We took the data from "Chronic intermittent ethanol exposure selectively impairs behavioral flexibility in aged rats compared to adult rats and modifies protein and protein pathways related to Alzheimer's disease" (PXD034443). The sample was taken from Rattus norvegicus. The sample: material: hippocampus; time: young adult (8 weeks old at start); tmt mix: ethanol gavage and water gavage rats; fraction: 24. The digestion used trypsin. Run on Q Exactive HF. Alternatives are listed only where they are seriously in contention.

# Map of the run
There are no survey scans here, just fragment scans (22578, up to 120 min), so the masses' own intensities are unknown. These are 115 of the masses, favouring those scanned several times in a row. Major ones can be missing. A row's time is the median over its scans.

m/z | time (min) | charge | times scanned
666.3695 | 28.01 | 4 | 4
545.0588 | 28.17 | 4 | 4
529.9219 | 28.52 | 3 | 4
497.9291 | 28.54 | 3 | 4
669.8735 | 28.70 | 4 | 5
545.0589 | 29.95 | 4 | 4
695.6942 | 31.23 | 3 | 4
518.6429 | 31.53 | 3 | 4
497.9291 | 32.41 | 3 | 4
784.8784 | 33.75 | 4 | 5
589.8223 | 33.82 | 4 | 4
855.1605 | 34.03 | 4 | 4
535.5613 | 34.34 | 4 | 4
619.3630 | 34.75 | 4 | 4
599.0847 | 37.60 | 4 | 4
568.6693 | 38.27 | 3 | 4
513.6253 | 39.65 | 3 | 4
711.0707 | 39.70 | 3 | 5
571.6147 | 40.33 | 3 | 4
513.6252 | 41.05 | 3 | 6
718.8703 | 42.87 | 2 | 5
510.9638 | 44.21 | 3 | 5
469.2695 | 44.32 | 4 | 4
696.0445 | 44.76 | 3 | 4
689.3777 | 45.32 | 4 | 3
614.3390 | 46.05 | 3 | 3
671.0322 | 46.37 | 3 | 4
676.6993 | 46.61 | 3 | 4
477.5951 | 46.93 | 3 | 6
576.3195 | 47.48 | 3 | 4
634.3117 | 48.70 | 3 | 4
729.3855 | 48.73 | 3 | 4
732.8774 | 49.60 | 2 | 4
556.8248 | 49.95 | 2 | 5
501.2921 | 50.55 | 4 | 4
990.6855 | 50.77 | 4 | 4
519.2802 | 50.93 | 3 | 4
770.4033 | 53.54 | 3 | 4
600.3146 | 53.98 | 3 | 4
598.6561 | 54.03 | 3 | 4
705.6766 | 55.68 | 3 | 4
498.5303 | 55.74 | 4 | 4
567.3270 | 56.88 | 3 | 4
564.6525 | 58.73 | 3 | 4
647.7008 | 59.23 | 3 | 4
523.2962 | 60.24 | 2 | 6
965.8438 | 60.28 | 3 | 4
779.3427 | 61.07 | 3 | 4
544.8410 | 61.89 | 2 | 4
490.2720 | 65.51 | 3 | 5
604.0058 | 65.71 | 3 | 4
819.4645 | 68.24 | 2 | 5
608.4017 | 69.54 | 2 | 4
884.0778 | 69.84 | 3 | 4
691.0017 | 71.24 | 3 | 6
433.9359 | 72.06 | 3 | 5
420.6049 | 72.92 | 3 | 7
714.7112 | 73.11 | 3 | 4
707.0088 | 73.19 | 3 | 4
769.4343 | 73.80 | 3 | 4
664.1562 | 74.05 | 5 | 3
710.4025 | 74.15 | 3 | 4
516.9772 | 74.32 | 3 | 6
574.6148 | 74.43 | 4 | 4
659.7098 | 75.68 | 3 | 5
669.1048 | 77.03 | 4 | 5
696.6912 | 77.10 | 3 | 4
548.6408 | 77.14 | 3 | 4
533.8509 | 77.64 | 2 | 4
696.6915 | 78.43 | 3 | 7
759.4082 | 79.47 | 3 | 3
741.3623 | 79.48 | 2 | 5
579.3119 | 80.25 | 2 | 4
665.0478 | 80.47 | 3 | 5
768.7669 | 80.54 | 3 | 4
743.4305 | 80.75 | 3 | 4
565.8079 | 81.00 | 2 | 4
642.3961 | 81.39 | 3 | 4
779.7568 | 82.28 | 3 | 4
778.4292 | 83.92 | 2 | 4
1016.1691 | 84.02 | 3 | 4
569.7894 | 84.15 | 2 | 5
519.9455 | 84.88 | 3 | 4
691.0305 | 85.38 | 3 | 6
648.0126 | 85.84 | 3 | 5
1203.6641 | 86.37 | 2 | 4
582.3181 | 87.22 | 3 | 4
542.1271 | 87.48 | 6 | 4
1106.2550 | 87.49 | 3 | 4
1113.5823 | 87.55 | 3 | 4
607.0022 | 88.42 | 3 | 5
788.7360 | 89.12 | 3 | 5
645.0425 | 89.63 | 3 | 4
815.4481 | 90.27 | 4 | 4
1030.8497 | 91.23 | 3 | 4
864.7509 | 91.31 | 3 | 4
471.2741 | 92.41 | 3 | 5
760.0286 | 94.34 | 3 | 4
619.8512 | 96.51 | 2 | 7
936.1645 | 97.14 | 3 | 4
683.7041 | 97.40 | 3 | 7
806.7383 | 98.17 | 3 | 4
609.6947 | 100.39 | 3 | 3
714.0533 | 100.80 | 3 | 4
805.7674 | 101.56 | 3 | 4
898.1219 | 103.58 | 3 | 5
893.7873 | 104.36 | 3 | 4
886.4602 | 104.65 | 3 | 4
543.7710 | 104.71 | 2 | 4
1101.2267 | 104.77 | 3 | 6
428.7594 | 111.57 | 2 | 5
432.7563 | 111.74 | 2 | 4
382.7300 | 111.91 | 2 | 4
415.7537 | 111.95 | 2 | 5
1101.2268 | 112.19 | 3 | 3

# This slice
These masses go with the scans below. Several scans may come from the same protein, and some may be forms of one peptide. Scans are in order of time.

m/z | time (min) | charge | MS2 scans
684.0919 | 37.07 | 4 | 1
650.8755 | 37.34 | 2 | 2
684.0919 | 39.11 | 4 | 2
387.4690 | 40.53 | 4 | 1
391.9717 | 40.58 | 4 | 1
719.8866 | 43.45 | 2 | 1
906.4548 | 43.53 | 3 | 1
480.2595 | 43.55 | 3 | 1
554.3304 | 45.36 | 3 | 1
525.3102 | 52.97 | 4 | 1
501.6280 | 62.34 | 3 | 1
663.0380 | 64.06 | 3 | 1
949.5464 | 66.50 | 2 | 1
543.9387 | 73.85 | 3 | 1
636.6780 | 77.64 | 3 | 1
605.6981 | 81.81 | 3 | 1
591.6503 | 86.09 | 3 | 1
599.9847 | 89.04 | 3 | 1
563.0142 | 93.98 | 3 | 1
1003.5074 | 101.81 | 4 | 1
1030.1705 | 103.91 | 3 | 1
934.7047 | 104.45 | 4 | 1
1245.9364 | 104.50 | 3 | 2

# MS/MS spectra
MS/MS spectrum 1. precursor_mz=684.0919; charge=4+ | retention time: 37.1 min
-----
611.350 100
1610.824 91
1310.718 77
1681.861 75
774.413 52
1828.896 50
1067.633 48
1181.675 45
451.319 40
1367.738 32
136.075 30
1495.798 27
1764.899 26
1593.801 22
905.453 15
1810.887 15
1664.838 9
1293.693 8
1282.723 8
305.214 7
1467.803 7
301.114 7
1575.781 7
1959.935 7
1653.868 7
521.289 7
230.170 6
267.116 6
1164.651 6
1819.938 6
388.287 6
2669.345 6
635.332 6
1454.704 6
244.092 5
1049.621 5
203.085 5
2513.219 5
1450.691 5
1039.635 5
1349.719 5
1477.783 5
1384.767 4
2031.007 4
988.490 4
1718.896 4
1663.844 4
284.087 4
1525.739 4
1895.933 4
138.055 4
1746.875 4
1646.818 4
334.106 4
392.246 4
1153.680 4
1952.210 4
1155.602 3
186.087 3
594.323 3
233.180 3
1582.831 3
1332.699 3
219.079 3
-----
Likeliest peptide: (tmtpro)-SENK(tmtpro)NEGQDAM(ox)MYC(cam)K(tmtpro)
Estimated confidence: secure
Protein: Neuroplastin (Nptn, P97546)
Fragment annotation:
611.35: y2
1610.82: b9
1310.72: b6
1681.86: b10
774.41: y3
1828.90: b11
1067.63: b4
1181.68: b5
451.32: y1
1367.74: b7
136.08: imm. Y
1495.80: b8
1764.90: b11-CH4SO
1593.80: b9-NH3
905.45: y4
1810.89: b11-H2O
1664.84: b10-NH3
1293.69: b6-NH3
1282.72: a6
305.21: cleaved tag
1467.80: a8
301.11: internal NEG
1959.94: b12
1653.87: a10
521.29: b2
1164.65: b5-NH3
635.33: b3
244.09: internal EN
1049.62: b4-H2O
1039.64: a4
1349.72: b7-H2O
1477.78: b8-H2O
988.49: y5-CH4SO
1663.84: b10-H2O
1895.93: b12-CH4SO
334.11: internal DAM(ox)
392.25: b1
1153.68: a5
186.09: internal GQ
594.32: y2-NH3
1582.83: a9
219.08: internal AM(ox)

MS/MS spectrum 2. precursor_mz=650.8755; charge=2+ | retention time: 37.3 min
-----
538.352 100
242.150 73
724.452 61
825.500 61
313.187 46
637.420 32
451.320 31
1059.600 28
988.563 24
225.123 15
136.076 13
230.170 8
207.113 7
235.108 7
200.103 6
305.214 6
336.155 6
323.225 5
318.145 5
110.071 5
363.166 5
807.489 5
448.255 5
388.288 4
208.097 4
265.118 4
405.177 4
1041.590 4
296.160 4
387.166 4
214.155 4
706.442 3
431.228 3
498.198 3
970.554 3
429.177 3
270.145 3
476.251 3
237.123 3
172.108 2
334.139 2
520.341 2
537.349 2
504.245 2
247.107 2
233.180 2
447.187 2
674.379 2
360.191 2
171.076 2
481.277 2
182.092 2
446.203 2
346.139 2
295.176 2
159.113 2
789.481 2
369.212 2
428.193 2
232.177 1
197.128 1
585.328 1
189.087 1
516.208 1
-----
Likeliest peptide: LQAYTSVSK(tmtpro)
Estimated confidence: secure
Protein: Nck-associated protein 1 (Nckap1, P55161)
Fragment annotation:
538.35: y2
242.15: b2
724.45: y4
825.50: y5
313.19: b3
637.42: y3
451.32: y1
1059.60: y7
988.56: y6
225.12: b2-NH3
136.08: imm. Y
207.11: internal AY-CO
235.11: internal AY
200.10: internal QA
305.21: cleaved tag
336.16: internal AYT
318.15: internal AYT-H2O
363.17: internal QAY
807.49: y5-H2O
448.26: a4
265.12: internal YT
1041.59: y7-H2O
296.16: b3-NH3
214.16: a2
706.44: y4-H2O
970.55: y6-H2O
476.25: b4
237.12: internal YT-CO
172.11: internal QA-CO
520.34: y2-H2O
247.11: internal YT-H2O
171.08: internal TS-H2O
295.18: b3-H2O
585.33: y8-H2O++
189.09: internal TS

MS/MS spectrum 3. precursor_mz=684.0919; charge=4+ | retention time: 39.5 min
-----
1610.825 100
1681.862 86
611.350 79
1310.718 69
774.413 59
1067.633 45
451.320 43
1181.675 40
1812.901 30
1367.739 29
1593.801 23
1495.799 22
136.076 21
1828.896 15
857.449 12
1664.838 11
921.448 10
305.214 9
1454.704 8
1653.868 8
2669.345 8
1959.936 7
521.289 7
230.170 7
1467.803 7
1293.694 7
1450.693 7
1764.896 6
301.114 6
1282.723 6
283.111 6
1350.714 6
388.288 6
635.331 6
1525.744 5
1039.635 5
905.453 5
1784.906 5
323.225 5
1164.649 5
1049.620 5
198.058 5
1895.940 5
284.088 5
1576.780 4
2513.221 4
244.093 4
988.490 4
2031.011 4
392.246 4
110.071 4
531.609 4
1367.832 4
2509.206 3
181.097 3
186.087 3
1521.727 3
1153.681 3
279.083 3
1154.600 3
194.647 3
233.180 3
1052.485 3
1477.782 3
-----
The same precursor as scan 1, but 2 min later. A modification may sit on another residue here, which would move the fragments between the two sites. The peaks in common include that scan's b7, b8, b9, b10, b12, y1, y2 and y3.
Likeliest peptide: (tmtpro)-SENK(tmtpro)NEGQDAMM(ox)YC(cam)K(tmtpro)
Estimated confidence: favoured
Next best: (tmtpro)-SENK(tmtpro)NEGQDAM(ox)MYC(cam)K(tmtpro) [outside chance]
Protein: Neuroplastin (Nptn, P97546)
Fragment annotation (top candidate):
1610.83: b9
1681.86: b10
611.35: y2
1310.72: b6
774.41: y3
1067.63: b4
451.32: y1
1181.68: b5
1812.90: b11
1367.74: b7
1593.80: b9-NH3
1495.80: b8
136.08: imm. Y
857.45: y4-CH4SO
1664.84: b10-NH3
921.45: y4
305.21: cleaved tag
1653.87: a10
1959.94: b12
521.29: b2
1467.80: a8
1293.69: b6-NH3
301.11: internal NEG
1282.72: a6
1350.71: b7-NH3
635.33: b3
1039.64: a4
1784.91: a11
1164.65: b5-NH3
1049.62: b4-H2O
1895.94: b12-CH4SO
244.09: internal EN
988.49: y5-CH4SO
392.25: b1
186.09: internal GQ
1153.68: a5
279.08: internal MM(ox)
1052.49: y5
1477.78: b8-H2O

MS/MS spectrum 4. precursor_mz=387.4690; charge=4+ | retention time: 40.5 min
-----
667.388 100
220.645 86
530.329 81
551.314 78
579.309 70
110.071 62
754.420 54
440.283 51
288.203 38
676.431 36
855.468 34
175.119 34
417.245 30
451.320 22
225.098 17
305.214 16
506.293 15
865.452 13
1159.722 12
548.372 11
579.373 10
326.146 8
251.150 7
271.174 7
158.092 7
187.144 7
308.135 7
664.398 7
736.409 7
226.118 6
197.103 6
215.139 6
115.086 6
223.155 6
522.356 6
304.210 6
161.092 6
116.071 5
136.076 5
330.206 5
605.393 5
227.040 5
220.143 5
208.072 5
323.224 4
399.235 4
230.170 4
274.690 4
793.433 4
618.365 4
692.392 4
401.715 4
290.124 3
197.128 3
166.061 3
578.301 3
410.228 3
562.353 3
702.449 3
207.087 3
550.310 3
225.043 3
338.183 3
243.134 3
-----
Likeliest peptide: (tmtpro)-E(-h2o)YLTSHLEIR
Estimated confidence: probable
Protein: Nck-associated protein 1 (Nckap1, P55161)
Fragment annotation:
667.39: y5
530.33: y4
551.31: a2
579.31: b2
110.07: imm. H
754.42: y6
288.20: y2
855.47: y7
175.12: y1
417.25: y3
225.10: internal SH
305.21: cleaved tag
326.15: internal TSH
251.15: internal HL
271.17: y2-NH3
158.09: y1-NH3
187.14: internal LT-CO
308.14: internal TSH-H2O
664.40: a3
736.41: y6-H2O
197.10: internal SH-CO
215.14: internal LT
223.16: internal HL-CO
136.08: imm. Y
399.24: y3-H2O
793.43: b4
692.39: b3
197.13: internal LT-H2O
207.09: internal SH-H2O
338.18: internal SHL
243.13: internal LE

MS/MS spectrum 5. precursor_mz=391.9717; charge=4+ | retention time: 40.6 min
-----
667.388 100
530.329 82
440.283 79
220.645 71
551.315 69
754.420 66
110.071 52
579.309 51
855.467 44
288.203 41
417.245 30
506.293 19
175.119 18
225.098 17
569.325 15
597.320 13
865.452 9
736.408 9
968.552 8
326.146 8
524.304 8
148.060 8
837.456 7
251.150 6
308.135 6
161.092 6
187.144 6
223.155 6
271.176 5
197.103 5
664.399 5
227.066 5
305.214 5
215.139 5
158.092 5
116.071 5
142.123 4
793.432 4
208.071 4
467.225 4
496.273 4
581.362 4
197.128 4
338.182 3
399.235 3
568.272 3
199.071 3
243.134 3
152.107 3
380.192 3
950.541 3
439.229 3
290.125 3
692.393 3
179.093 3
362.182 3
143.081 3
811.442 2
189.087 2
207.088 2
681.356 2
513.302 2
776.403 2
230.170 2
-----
Compared with scan 4, the neutral mass is about 18.01 Da heavier. Recurring here: scan 4's y1, y2, y3, y4, y5, y6 and y7. Shifted by that mass: that scan's b2 to 597.32.
Likeliest peptide: (tmtpro)-EYLTSHLEIR
Estimated confidence: secure
Protein: Nck-associated protein 1 (Nckap1, P55161)
Fragment annotation:
667.39: y5
530.33: y4
754.42: y6
110.07: imm. H
579.31: b2-H2O
855.47: y7
288.20: y2
417.25: y3
175.12: y1
225.10: internal SH
569.33: a2
597.32: b2
736.41: y6-H2O
968.55: y8
326.15: internal TSH
837.46: y7-H2O
251.15: internal HL
308.14: internal TSH-H2O
161.09: internal TS-CO
187.14: internal LT-CO
223.16: internal HL-CO
271.18: y2-NH3
197.10: internal SH-CO
305.21: cleaved tag
215.14: internal LT
158.09: y1-NH3
467.23: internal SHLE
197.13: internal LT-H2O
338.18: internal SHL
399.24: y3-H2O
243.13: internal LE
380.19: internal HLE
950.54: y8-H2O
439.23: internal LTSH
692.39: b3-H2O
362.18: internal HLE-H2O
189.09: internal TS
207.09: internal SH-H2O
513.30: y4-NH3

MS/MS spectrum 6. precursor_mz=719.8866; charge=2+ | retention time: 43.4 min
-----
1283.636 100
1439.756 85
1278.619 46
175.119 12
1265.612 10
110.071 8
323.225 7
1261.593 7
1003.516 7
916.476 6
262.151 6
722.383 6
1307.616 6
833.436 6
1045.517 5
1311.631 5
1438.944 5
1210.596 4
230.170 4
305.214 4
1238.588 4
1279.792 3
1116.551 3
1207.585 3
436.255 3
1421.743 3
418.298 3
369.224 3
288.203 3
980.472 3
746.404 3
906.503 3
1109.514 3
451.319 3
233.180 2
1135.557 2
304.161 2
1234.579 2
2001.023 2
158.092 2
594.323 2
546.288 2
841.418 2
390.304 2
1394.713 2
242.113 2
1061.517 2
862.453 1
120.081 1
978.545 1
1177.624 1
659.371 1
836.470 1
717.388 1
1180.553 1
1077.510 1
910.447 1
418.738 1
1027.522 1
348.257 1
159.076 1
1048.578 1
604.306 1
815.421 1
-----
Likeliest peptide: (tmtpro)-MSAQLAAAESR
Estimated confidence: probable
Protein: Cortactin-binding protein 2 (Cttnbp2, Q2IBD4)
Fragment annotation:
175.12: y1
1003.52: y10
916.48: y9
262.15: y2
722.38: b4
305.21: cleaved tag
436.26: b1
906.50: b6
158.09: y1-NH3
594.32: b3
1177.62: b9
717.39: y7
1048.58: b8
604.31: y6

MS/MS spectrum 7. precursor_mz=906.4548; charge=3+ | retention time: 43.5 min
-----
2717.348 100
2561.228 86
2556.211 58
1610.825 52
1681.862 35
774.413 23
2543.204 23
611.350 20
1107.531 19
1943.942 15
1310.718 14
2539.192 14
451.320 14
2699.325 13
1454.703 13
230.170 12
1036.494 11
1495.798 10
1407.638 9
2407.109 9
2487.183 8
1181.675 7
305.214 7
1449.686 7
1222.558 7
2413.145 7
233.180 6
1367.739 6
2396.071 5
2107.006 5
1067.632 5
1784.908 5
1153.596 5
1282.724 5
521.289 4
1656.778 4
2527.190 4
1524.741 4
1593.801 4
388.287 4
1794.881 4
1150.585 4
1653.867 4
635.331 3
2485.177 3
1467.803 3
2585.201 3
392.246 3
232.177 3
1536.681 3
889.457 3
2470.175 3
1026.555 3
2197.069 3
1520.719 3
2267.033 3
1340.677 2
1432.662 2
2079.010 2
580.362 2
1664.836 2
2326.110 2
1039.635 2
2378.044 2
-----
Against scan 1, the neutral mass is about 16.00 Da lighter. The peaks in common include that scan's b6, b7, b8, b9, b10, y1, y2 and y3. Moved by the same mass: that scan's b12 to 1943.94.
Likeliest peptide: (tmtpro)-SENK(tmtpro)NEGQDAMMYC(cam)K(tmtpro)
Estimated confidence: secure
Protein: Neuroplastin (Nptn, P97546)
Fragment annotation:
2717.35: prec
1610.83: b9
1681.86: b10
774.41: y3
611.35: y2
1107.53: y6
1943.94: b12
1310.72: b6
451.32: y1
1036.49: y5
1495.80: b8
1407.64: y9
1181.68: b5
305.21: cleaved tag
1222.56: y7
1367.74: b7
2107.01: b13
1067.63: b4
1282.72: a6
521.29: b2
1593.80: b9-NH3
1794.88: b11-H2O
1653.87: a10
635.33: b3
1467.80: a8
392.25: b1
1536.68: y10
2197.07: y13
2267.03: b14
2079.01: a13
1664.84: b10-NH3
2326.11: y14
1039.64: a4

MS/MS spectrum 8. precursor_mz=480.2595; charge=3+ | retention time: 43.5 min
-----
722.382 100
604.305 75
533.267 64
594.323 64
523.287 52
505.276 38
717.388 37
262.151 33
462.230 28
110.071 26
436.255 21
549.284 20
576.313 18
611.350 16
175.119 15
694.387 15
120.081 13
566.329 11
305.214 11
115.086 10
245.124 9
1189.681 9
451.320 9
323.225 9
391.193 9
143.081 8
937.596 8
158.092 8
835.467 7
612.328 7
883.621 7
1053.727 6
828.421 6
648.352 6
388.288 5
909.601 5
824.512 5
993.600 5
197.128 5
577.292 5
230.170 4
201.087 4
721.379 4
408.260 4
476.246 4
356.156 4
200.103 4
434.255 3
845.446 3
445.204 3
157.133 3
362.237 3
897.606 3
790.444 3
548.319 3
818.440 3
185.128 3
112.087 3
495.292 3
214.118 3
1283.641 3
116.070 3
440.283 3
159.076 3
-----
Same neutral mass as scan 6, at another charge and at about the same time. Shared peaks include that scan's b1, b3, b4, y1, y2, y6 and y7.
Likeliest peptide: (tmtpro)-MSAQLAAAESR
Estimated confidence: secure
Protein: Cortactin-binding protein 2 (Cttnbp2, Q2IBD4)
Fragment annotation:
722.38: b4
604.31: y6
533.27: y5
594.32: b3
523.29: b2
505.28: b2-H2O
717.39: y7
262.15: y2
462.23: y4
436.26: b1
576.31: b3-H2O
175.12: y1
694.39: a4
566.33: a3
305.21: cleaved tag
115.09: internal AA-CO
245.12: y2-NH3
391.19: y3
143.08: internal AA
158.09: y1-NH3
835.47: b5
828.42: y8-NH3
201.09: internal AE
408.26: a1
200.10: internal AQ
845.45: y8
445.20: y4-NH3
157.13: internal LA-CO
818.44: b5-NH3
185.13: internal LA
112.09: imm. R-NH3
495.29: a2
214.12: internal AAA
159.08: internal SA

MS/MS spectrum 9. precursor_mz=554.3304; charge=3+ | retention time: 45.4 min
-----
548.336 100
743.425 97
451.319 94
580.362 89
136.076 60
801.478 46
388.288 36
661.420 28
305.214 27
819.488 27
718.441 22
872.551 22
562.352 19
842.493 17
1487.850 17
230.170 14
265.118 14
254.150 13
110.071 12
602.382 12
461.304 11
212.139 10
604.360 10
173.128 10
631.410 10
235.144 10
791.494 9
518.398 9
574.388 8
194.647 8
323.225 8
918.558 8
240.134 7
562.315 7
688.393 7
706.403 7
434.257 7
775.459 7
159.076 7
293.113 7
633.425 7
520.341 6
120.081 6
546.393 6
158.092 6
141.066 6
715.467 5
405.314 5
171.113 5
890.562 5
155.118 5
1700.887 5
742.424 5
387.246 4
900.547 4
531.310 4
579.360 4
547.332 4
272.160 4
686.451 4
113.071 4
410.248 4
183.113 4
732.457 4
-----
Likeliest peptide: DK(tmtpro)LGTVYEK(tmtpro)
Estimated confidence: secure
Protein: Heat shock 70 kDa protein 4L (Hspa4l, F7F2F3)
Fragment annotation:
548.34: b2
743.43: y3
451.32: y1
580.36: y2
136.08: imm. Y
801.48: b5-H2O
661.42: b3
305.21: cleaved tag
819.49: b5
718.44: b4
562.35: y2-H2O
842.49: y4
265.12: internal YE-CO
254.15: internal LGT-H2O
791.49: a5
518.40: internal K(tmtpro)L-CO
918.56: b6
159.08: internal GT
293.11: internal YE
633.43: a3
520.34: a2
546.39: internal K(tmtpro)L
141.07: internal GT-H2O
171.11: internal LG
890.56: a6
900.55: b6-H2O
531.31: b2-NH3
272.16: internal LGT
410.25: b5++

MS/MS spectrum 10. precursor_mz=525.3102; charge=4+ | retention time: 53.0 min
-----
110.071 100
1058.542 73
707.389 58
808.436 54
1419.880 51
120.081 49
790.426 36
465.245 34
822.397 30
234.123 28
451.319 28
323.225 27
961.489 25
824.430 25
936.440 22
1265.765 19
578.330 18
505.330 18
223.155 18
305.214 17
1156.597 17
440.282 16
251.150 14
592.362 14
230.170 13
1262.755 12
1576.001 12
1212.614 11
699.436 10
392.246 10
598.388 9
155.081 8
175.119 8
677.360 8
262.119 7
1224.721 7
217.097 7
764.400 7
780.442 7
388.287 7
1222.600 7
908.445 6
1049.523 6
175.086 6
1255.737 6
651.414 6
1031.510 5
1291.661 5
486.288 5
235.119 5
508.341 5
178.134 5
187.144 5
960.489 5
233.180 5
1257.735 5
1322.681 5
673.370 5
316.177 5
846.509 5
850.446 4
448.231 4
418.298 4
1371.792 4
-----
Likeliest peptide: unidentified

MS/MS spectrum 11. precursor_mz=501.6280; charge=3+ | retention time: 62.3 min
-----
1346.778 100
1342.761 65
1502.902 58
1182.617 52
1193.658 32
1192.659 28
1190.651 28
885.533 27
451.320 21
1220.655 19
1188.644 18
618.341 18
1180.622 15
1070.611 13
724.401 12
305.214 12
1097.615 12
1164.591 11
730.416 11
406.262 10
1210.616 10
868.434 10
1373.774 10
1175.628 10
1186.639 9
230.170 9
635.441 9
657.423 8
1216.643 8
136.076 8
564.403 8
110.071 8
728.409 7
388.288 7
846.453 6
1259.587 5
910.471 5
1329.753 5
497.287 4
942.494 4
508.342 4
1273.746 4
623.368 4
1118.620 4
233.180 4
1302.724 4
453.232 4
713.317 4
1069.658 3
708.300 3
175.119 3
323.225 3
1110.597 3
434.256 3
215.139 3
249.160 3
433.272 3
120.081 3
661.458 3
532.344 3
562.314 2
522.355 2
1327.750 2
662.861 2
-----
Likeliest peptide: (tmtpro)-TPDIDLAK(tmtpro) plus a sodium ion in place of a proton (+21.982 Da), site not determined
Estimated confidence: uncertain
Protein: Neural cell adhesion molecule 1 (Ncam1, A0A8I6ACD2), if the peptide is right
Fragment annotation:
885.53: y5
451.32: y1
618.34: b3
305.21: cleaved tag
1097.62: y7
406.26: b1
868.43: b5
635.44: y3
522.36: y2

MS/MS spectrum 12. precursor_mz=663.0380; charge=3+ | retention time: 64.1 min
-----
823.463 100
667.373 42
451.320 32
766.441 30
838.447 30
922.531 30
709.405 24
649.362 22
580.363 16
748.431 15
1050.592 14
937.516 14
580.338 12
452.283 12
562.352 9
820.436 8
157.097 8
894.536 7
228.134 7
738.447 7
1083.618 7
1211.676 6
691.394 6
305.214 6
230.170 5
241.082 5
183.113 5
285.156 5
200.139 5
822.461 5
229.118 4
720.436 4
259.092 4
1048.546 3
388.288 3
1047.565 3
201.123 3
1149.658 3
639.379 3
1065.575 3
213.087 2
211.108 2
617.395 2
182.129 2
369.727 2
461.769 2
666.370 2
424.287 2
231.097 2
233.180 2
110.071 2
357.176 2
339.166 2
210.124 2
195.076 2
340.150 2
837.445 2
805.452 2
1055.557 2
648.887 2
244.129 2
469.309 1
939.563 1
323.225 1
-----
Likeliest peptide: (tmtpro)-FQSVGVQVEEEK(tmtpro)
Estimated confidence: secure
Protein: Disks large-associated protein 1 (Dlgap1, P97836)
Fragment annotation:
823.46: b5
667.37: b3
451.32: y1
766.44: b4
838.45: y4
922.53: b6
709.41: y3
649.36: b3-H2O
580.36: y2
748.43: b4-H2O
1050.59: b7
937.52: y5
580.34: b2
452.28: b1
562.35: y2-H2O
820.44: y4-H2O
157.10: internal VG
894.54: a6
228.13: internal VQ
738.45: a4
691.39: y3-H2O
305.21: cleaved tag
241.08: internal EE-H2O
285.16: internal GVQ
200.14: internal VQ-CO
229.12: internal VE
259.09: internal EE
1048.55: y6-NH3
1047.57: y6-H2O
201.12: internal VE-CO
1149.66: b8
639.38: a3
1065.58: y6
211.11: internal VE-H2O
424.29: a1
231.10: internal EE-CO
357.18: internal QVE
339.17: internal QVE-H2O
805.45: b5-H2O
244.13: internal SVG

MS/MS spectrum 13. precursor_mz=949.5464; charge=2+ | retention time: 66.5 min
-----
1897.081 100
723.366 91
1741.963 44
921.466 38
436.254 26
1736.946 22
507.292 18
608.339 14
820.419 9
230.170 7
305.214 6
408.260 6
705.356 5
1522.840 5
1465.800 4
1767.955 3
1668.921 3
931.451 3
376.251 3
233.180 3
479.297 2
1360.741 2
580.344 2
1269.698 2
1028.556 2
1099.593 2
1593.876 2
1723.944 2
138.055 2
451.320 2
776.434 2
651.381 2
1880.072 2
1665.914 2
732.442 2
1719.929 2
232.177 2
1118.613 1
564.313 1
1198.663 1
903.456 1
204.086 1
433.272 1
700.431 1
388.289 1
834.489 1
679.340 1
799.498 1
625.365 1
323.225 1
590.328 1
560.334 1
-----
Likeliest peptide: (tmtpro)-AGPVAVAPELESK(tmtpro) + a sodium ion in place of a proton (+21.982 Da) (site open)
Estimated confidence: uncertain
Protein: Amino acid transporter (Slc1a4, A6JQ21), if the peptide is right
Fragment annotation:
305.21: cleaved tag
1522.84: y12
376.25: b1
1360.74: b11
1269.70: y9
1028.56: y6
1099.59: y7
451.32: y1
1118.61: b9
1198.66: y8
433.27: b2
700.43: b5
799.50: b6

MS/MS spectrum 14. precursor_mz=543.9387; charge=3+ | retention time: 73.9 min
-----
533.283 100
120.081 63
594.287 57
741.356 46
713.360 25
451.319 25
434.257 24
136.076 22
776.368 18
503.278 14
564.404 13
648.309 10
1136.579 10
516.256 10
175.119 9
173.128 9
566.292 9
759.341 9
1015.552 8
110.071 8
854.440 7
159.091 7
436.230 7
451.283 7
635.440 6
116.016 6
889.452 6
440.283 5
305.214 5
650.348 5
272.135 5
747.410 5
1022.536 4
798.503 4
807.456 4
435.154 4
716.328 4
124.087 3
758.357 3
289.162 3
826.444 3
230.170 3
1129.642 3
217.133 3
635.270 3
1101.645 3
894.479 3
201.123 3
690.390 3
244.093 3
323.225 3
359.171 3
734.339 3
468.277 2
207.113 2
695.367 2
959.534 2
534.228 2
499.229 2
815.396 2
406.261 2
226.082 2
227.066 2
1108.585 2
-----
Likeliest peptide: (tmtpro)-EC(cam)FLQDPFNR
Estimated confidence: secure
Protein: Mitochondrial intermediate peptidase (Mipep, Q01992)
Fragment annotation:
533.28: y4
120.08: imm. F
594.29: b2
741.36: b3
713.36: a3
434.26: b1
776.37: y6
648.31: y5
516.26: y4-NH3
175.12: y1
566.29: a2
759.34: y6-NH3
854.44: b4
436.23: y3
889.45: y7
305.21: cleaved tag
272.14: y2-NH3
758.36: y6-H2O
289.16: y2
826.44: a4
244.09: internal QD
359.17: internal PFN
406.26: a1

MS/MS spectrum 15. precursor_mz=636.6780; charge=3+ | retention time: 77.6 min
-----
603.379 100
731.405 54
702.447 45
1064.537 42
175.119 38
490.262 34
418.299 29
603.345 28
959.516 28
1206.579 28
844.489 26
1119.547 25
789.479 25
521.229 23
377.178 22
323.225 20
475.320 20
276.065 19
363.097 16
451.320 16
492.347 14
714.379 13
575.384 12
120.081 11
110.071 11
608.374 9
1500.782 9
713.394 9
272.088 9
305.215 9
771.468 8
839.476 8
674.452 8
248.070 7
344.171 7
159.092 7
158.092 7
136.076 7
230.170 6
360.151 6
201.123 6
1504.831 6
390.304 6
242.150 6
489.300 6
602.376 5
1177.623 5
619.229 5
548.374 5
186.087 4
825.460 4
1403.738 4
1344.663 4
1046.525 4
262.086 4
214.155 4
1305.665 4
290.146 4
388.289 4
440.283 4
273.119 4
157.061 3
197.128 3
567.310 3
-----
Likeliest peptide: (tmtpro)-IGQVSC(cam)DIQIISDR
Estimated confidence: secure
Protein: Plexin-D1 (Plxnd1, D4AA77)
Fragment annotation:
603.38: b3
731.41: y6
702.45: b4
1064.54: b7
175.12: y1
490.26: y4
418.30: b1
603.35: y5
959.52: y8
1206.58: y10
844.49: y7
1119.55: y9
789.48: b5
377.18: y3
475.32: b2
276.07: internal C(cam)D
363.10: internal SC(cam)D
714.38: y6-NH3
575.38: a3
713.39: y6-H2O
305.22: cleaved tag
771.47: b5-H2O
674.45: a4
248.07: internal SC(cam)
158.09: y1-NH3
360.15: y3-NH3
201.12: internal IS
390.30: a1
242.15: internal IQ
1177.62: b8
186.09: internal GQ
1046.53: b7-H2O
214.16: internal IQ-CO
290.15: y2
273.12: y2-NH3

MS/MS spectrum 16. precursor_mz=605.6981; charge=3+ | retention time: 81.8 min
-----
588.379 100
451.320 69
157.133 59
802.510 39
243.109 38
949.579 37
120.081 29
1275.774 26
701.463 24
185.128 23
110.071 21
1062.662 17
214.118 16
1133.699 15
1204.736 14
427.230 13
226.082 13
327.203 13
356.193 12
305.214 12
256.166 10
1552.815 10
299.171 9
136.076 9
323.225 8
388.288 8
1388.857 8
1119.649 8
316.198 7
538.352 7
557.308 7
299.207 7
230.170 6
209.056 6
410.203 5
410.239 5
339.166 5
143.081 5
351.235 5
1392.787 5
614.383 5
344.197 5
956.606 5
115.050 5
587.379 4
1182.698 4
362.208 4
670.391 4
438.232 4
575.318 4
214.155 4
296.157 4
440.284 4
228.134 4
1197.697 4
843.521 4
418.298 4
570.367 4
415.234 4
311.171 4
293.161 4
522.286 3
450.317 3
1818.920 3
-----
Likeliest peptide: AINQIAAALFTIHK(tmtpro)
Estimated confidence: secure
Protein: Nck-associated protein 1 (Nckap1, P55161)
Fragment annotation:
588.38: y2
451.32: y1
157.13: a2
802.51: y4
243.11: internal NQ
949.58: y5
120.08: imm. F
1275.77: y9
701.46: y3
185.13: b2
110.07: imm. H
1062.66: y6
214.12: internal AAA
1133.70: y7
1204.74: y8
427.23: b4
327.20: internal IAAA
356.19: internal INQ
305.21: cleaved tag
256.17: internal IAA
299.17: b3
1388.86: y10
410.20: b4-NH3
143.08: internal AA
351.24: y3++
344.20: internal LFT-H2O
362.21: internal LFT
228.13: internal IN
570.37: y2-H2O

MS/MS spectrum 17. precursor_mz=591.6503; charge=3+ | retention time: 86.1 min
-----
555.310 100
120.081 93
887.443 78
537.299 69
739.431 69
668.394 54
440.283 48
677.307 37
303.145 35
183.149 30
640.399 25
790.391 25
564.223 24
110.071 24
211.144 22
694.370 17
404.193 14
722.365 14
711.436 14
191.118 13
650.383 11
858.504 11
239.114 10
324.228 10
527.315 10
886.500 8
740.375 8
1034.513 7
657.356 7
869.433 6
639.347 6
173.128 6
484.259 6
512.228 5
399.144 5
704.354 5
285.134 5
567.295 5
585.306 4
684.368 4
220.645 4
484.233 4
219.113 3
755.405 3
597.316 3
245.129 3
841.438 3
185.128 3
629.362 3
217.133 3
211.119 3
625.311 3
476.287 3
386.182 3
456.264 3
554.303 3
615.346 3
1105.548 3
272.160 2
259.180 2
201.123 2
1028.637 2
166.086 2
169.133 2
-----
Likeliest peptide: (tmtpro)-YSIAFPLLC(cam)THF
Estimated confidence: secure
Protein: Nck-associated protein 1 (Nckap1, P55161)
Fragment annotation:
555.31: b2
120.08: imm. F
887.44: y7
537.30: b2-H2O
739.43: b4
668.39: b3
440.28: a1
677.31: y5
303.15: y2
183.15: internal PL-CO
640.40: a3
790.39: y6
564.22: y4
110.07: imm. H
211.14: internal PL
404.19: y3
722.37: internal PLLC(cam)TH
711.44: a4
191.12: internal AF-CO
650.38: b3-H2O
858.50: a5
239.11: internal TH
324.23: internal PLL
527.32: a2
886.50: b5
1034.51: y8
869.43: y7-H2O
173.13: internal SI-CO
484.26: internal PLLC(cam)
512.23: internal LC(cam)TH
399.14: internal C(cam)TH
285.13: y2-H2O
585.31: internal PLLC(cam)T
219.11: internal AF
245.13: internal FP
185.13: internal IA
217.13: internal FP-CO
211.12: internal TH-CO
386.18: y3-H2O
1105.55: y9
272.16: internal SIA
201.12: internal SI
166.09: y1

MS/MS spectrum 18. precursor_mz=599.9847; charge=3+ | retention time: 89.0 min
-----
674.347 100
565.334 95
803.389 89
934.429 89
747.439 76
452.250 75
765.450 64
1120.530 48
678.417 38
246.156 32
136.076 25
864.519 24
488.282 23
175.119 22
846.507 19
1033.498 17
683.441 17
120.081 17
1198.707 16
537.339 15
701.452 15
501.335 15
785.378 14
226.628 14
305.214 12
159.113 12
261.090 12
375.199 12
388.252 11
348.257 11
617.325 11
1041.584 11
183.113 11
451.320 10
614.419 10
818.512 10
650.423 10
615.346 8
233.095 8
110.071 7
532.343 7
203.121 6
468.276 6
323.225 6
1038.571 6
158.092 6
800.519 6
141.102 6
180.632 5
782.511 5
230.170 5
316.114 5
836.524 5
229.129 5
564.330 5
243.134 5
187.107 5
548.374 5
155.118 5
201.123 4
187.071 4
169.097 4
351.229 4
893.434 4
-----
Likeliest peptide: (tmtpro)-M(ox)LLSVMEGELEAR
Estimated confidence: secure
Protein: Cortactin-binding protein 2 (Cttnbp2, Q2IBD4)
Fragment annotation:
674.35: y6
565.33: b2
803.39: y7
934.43: y8
747.44: b4-H2O
452.25: b1
765.45: b4
1120.53: y10
678.42: b3
246.16: y2
864.52: b5
488.28: y4
175.12: y1
846.51: b5-H2O
1033.50: y9
537.34: a2
701.45: b4-CH4SO
501.34: b2-CH4SO
785.38: y7-H2O
305.21: cleaved tag
159.11: internal SV-CO
261.09: internal ME
375.20: y3
617.33: y5
183.11: internal LS-H2O
614.42: b3-CH4SO
650.42: a3
233.10: internal ME-CO
158.09: y1-NH3
800.52: b5-CH4SO
316.11: internal EGE
836.52: a5
229.13: y2-NH3
243.13: internal EL
187.11: internal SV
201.12: internal LS
187.07: internal EG
169.10: internal SV-H2O

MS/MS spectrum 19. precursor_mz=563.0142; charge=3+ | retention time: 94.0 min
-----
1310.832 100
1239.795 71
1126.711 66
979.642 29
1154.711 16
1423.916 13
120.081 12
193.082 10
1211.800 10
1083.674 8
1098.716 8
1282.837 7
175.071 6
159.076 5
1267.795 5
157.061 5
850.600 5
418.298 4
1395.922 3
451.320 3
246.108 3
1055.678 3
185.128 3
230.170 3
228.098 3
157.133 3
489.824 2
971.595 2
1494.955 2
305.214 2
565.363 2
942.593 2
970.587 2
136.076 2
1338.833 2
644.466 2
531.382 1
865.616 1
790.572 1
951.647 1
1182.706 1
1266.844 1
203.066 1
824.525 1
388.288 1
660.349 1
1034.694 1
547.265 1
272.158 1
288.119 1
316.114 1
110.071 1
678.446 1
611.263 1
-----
Likeliest peptide: (tmtpro)-LK(tmtpro)EFLALASS
Estimated confidence: secure
Protein: Nck-associated protein 1 (Nckap1, P55161)
Fragment annotation:
1310.83: b6
1239.80: b5
1126.71: b4
979.64: b3
1423.92: b7
120.08: imm. F
193.08: y2
1211.80: a5
1098.72: a4
1282.84: a6
175.07: y2-H2O
159.08: internal AS
850.60: b2
418.30: b1
1395.92: a7
246.11: y3-H2O
185.13: internal LA
157.13: internal LA-CO
1494.96: b8
305.21: cleaved tag
951.65: a3
272.16: internal LAS

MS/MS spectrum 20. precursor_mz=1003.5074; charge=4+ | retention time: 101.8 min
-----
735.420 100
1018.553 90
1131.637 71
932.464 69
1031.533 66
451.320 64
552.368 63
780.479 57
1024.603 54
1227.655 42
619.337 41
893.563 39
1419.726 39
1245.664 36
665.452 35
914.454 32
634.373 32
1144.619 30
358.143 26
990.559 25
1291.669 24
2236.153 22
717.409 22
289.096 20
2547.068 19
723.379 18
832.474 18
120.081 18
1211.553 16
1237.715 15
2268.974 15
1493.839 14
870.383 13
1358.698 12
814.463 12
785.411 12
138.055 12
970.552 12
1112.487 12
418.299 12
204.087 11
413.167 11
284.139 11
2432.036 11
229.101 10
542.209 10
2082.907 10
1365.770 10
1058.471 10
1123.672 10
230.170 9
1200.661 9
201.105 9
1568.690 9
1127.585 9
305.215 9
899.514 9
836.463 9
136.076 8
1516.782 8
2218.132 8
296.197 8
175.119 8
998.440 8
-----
Likeliest peptide: (tmtpro)-LTDTPWLC(cam)QPMEPGEEESLQQNVMLDLTK(tmtpro)
Estimated confidence: secure
Protein: Diacylglycerol kinase (Dgkd, A0ABK0M875)
Fragment annotation:
735.42: b4
1018.55: b6
1131.64: b7
451.32: y1
552.37: y2
780.48: y4
1024.60: y6
893.56: y5
1419.73: b9
665.45: y3
634.37: b3
358.14: internal PME
990.56: a6
1291.67: b8
717.41: b4-H2O
289.10: internal C(cam)Q
832.47: b5
1237.72: y8
1493.84: y10
814.46: b5-H2O
418.30: b1
413.17: internal EPGE
284.14: internal PW
229.10: internal PM
542.21: internal PGEEE
1365.77: y9
1123.67: y7
201.11: internal PM-CO
305.22: cleaved tag
1516.78: b10
2218.13: y17-NH3

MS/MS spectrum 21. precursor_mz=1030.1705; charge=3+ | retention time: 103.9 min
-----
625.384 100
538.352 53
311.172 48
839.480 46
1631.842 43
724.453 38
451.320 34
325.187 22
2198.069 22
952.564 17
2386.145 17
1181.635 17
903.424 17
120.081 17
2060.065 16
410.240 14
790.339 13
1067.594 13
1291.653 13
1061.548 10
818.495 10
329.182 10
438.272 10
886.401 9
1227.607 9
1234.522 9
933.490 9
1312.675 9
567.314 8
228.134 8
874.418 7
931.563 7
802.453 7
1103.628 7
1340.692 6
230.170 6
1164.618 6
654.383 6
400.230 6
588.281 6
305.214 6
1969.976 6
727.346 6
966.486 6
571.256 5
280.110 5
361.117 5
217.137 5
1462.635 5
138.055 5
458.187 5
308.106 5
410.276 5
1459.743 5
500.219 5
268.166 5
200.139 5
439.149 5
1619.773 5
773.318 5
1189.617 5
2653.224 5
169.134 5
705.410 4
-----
Likeliest peptide: LMSANASDLPLNIEC(cam)FMNDLDVSSK(tmtpro)
Estimated confidence: secure
Protein: Heat shock 70 kDa protein 4L (Hspa4l, F7F2F3)
Fragment annotation:
625.38: y3
538.35: y2
839.48: y5
724.45: y4
451.32: y1
325.19: internal PLN
952.56: y6
1181.64: y8
903.42: b9
120.08: imm. F
790.34: b8
1067.59: y7
438.27: internal LPLN
886.40: b9-NH3
1227.61: b12
1312.68: y9
567.31: internal PLNIE
228.13: internal LN
1340.69: b13
1164.62: y8-NH3
588.28: b6
305.21: cleaved tag
727.35: internal PLNIEC(cam)
571.26: b6-NH3
280.11: internal C(cam)F-CO
361.12: internal MND
217.14: a2
458.19: internal NDLD
308.11: internal C(cam)F
1459.74: y10
500.22: b5-NH3
200.14: internal LN-CO
439.15: internal C(cam)FM
1619.77: y11
773.32: b8-NH3

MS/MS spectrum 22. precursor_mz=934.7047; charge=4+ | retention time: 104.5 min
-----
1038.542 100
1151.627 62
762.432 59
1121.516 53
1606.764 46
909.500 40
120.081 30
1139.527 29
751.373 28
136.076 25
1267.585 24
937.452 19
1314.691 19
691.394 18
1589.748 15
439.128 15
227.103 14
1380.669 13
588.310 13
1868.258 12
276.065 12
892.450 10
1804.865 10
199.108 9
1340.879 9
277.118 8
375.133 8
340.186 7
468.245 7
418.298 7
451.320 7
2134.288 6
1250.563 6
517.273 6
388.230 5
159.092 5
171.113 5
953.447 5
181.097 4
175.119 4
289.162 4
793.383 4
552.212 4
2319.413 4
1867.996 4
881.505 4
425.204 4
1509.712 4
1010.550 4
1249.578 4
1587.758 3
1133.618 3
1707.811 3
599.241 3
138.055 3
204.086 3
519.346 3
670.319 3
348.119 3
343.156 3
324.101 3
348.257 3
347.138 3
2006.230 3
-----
Likeliest peptide: (tmtpro)-LTGDAFELYC(cam)DVVGSPTPEIQW(ox)WYAEVNR
Estimated confidence: uncertain
Next best: (tmtpro)-LTGDAFELYC(cam)DVVGSPTPEIQWW(ox)YAEVNR [outside chance]
Protein: Neuroplastin (Nptn, P97546), if the peptide is right
Fragment annotation (top candidate):
1038.54: b7
1151.63: b8
762.43: b5
1121.52: y8-H2O
1606.76: y12
909.50: b6
120.08: imm. F
1139.53: y8
751.37: y6
136.08: imm. Y
1267.59: y9
937.45: y7
1314.69: b9
691.39: b4
1589.75: b11
439.13: internal YC(cam)D
227.10: internal PE
1380.67: y10
588.31: y5
276.07: internal C(cam)D
1804.87: y14
199.11: internal PT
277.12: internal FE
375.13: internal C(cam)DV
340.19: internal PEI
468.25: internal PEIQ
418.30: b1
1250.56: y9-NH3
517.27: y4
388.23: y3
159.09: imm. W
171.11: internal PT-CO
181.10: internal PT-H2O
175.12: y1
289.16: y2
552.21: internal LYC(cam)D
881.51: a6
425.20: internal PTPE
1509.71: y11
1010.55: a7
1249.58: y9-H2O
1133.62: b8-H2O
1707.81: y13
519.35: b2
670.32: internal PEIQW(ox)
324.10: internal YC(cam)

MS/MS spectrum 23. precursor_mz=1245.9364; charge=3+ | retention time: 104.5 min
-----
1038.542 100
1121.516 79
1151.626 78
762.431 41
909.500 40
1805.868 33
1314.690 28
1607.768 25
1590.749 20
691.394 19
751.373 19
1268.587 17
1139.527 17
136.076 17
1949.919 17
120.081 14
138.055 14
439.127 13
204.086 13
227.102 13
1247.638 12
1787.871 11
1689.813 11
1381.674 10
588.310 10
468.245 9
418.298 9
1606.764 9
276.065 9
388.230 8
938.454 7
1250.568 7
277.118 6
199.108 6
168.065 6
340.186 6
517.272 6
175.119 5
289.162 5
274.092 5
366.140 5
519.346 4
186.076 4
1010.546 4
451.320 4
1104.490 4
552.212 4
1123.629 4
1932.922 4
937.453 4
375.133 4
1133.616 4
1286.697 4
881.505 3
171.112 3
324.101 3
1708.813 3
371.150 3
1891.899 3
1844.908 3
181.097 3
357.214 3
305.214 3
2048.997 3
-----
Likeliest peptide: (tmtpro)-LTGDAFELYC(cam)DVVGSPTPEIQW(ox)WYAEVNR
Estimated confidence: favoured
Protein: Neuroplastin (Nptn, P97546), if the peptide is right
Fragment annotation:
1038.54: b7
1121.52: y8-H2O
1151.63: b8
762.43: b5
909.50: b6
1314.69: b9
691.39: b4
751.37: y6
1139.53: y8
136.08: imm. Y
120.08: imm. F
439.13: internal YC(cam)D
227.10: internal PE
1787.87: b13
1689.81: y13-H2O
588.31: y5
468.25: internal PEIQ
418.30: b1
1606.76: y12
276.07: internal C(cam)D
388.23: y3
1250.57: y9-NH3
277.12: internal FE
199.11: internal PT
340.19: internal PEI
517.27: y4
175.12: y1
289.16: y2
519.35: b2
1010.55: a7
552.21: internal LYC(cam)D
1123.63: a8
937.45: y7
375.13: internal C(cam)DV
1133.62: b8-H2O
1286.70: a9
881.51: a6
171.11: internal PT-CO
324.10: internal YC(cam)
1891.90: y15
1844.91: b14
181.10: internal PT-H2O
305.21: cleaved tag

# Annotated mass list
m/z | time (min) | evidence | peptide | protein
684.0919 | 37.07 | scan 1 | (tmtpro)-SENK(tmtpro)NEGQDAM(ox)MYC(cam)K(tmtpro) | Nptn
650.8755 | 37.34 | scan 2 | LQAYTSVSK(tmtpro) | Nckap1
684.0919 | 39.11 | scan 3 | (tmtpro)-SENK(tmtpro)NEGQDAMM(ox)YC(cam)K(tmtpro) (site uncertain) | Nptn
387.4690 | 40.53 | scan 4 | (tmtpro)-E(-h2o)YLTSHLEIR | Nckap1
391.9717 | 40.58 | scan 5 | (tmtpro)-EYLTSHLEIR | Nckap1
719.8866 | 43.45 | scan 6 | (tmtpro)-MSAQLAAAESR | Cttnbp2
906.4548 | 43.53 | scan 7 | (tmtpro)-SENK(tmtpro)NEGQDAMMYC(cam)K(tmtpro) | Nptn
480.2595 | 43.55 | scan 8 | (tmtpro)-MSAQLAAAESR | Cttnbp2
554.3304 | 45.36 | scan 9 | DK(tmtpro)LGTVYEK(tmtpro) | Hspa4l
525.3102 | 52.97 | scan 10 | unlabelled | -
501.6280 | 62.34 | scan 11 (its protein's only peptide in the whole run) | (tmtpro)-TPDIDLAK(tmtpro) with a sodium ion in place of a proton (+21.982 Da) (unlocalised) (only a guess) | Ncam1, if the peptide is right (rests on one peptide)
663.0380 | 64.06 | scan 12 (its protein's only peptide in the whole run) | (tmtpro)-FQSVGVQVEEEK(tmtpro) | Dlgap1 (rests on one peptide)
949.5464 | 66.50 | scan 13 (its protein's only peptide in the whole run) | (tmtpro)-AGPVAVAPELESK(tmtpro) + a sodium ion in place of a proton (+21.982 Da) (site open) (only a guess) | Slc1a4, if the peptide is right (rests on one peptide)
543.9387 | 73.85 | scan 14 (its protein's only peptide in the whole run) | (tmtpro)-EC(cam)FLQDPFNR | Mipep (rests on one peptide)
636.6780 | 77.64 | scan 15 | (tmtpro)-IGQVSC(cam)DIQIISDR | Plxnd1
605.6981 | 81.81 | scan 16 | AINQIAAALFTIHK(tmtpro) | Nckap1
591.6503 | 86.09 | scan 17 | (tmtpro)-YSIAFPLLC(cam)THF | Nckap1
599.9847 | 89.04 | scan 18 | (tmtpro)-M(ox)LLSVMEGELEAR | Cttnbp2
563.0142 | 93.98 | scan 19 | (tmtpro)-LK(tmtpro)EFLALASS | Nckap1
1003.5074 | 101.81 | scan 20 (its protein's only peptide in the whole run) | (tmtpro)-LTDTPWLC(cam)QPMEPGEEESLQQNVMLDLTK(tmtpro) | Dgkd (rests on one peptide)
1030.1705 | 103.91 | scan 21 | LMSANASDLPLNIEC(cam)FMNDLDVSSK(tmtpro) | Hspa4l
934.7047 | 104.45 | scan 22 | (tmtpro)-LTGDAFELYC(cam)DVVGSPTPEIQW(ox)WYAEVNR (only a guess) | Nptn, if the peptide is right
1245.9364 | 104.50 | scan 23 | (tmtpro)-LTGDAFELYC(cam)DVVGSPTPEIQW(ox)WYAEVNR (uncertain) | Nptn, if the peptide is right

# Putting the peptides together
- Scans 2, 4, 5, 16, 17 and 19: 5 peptides of Nck-associated protein 1 (Nckap1, P55161). These scans cover residues 493-501, 565-576, 706-715, 1035-1048 and 1055-1064 of its 1128 residues.
- Scans 6, 8 and 18: 2 peptides of Cortactin-binding protein 2 (Cttnbp2, Q2IBD4). These scans cover residues 43-55 and 124-134 of its 1649 residues.
- Scans 9 and 21: 2 peptides of Heat shock 70 kDa protein 4L (Hspa4l, F7F2F3). These scans cover residues 455-479 and 812-820 of its 1017 residues.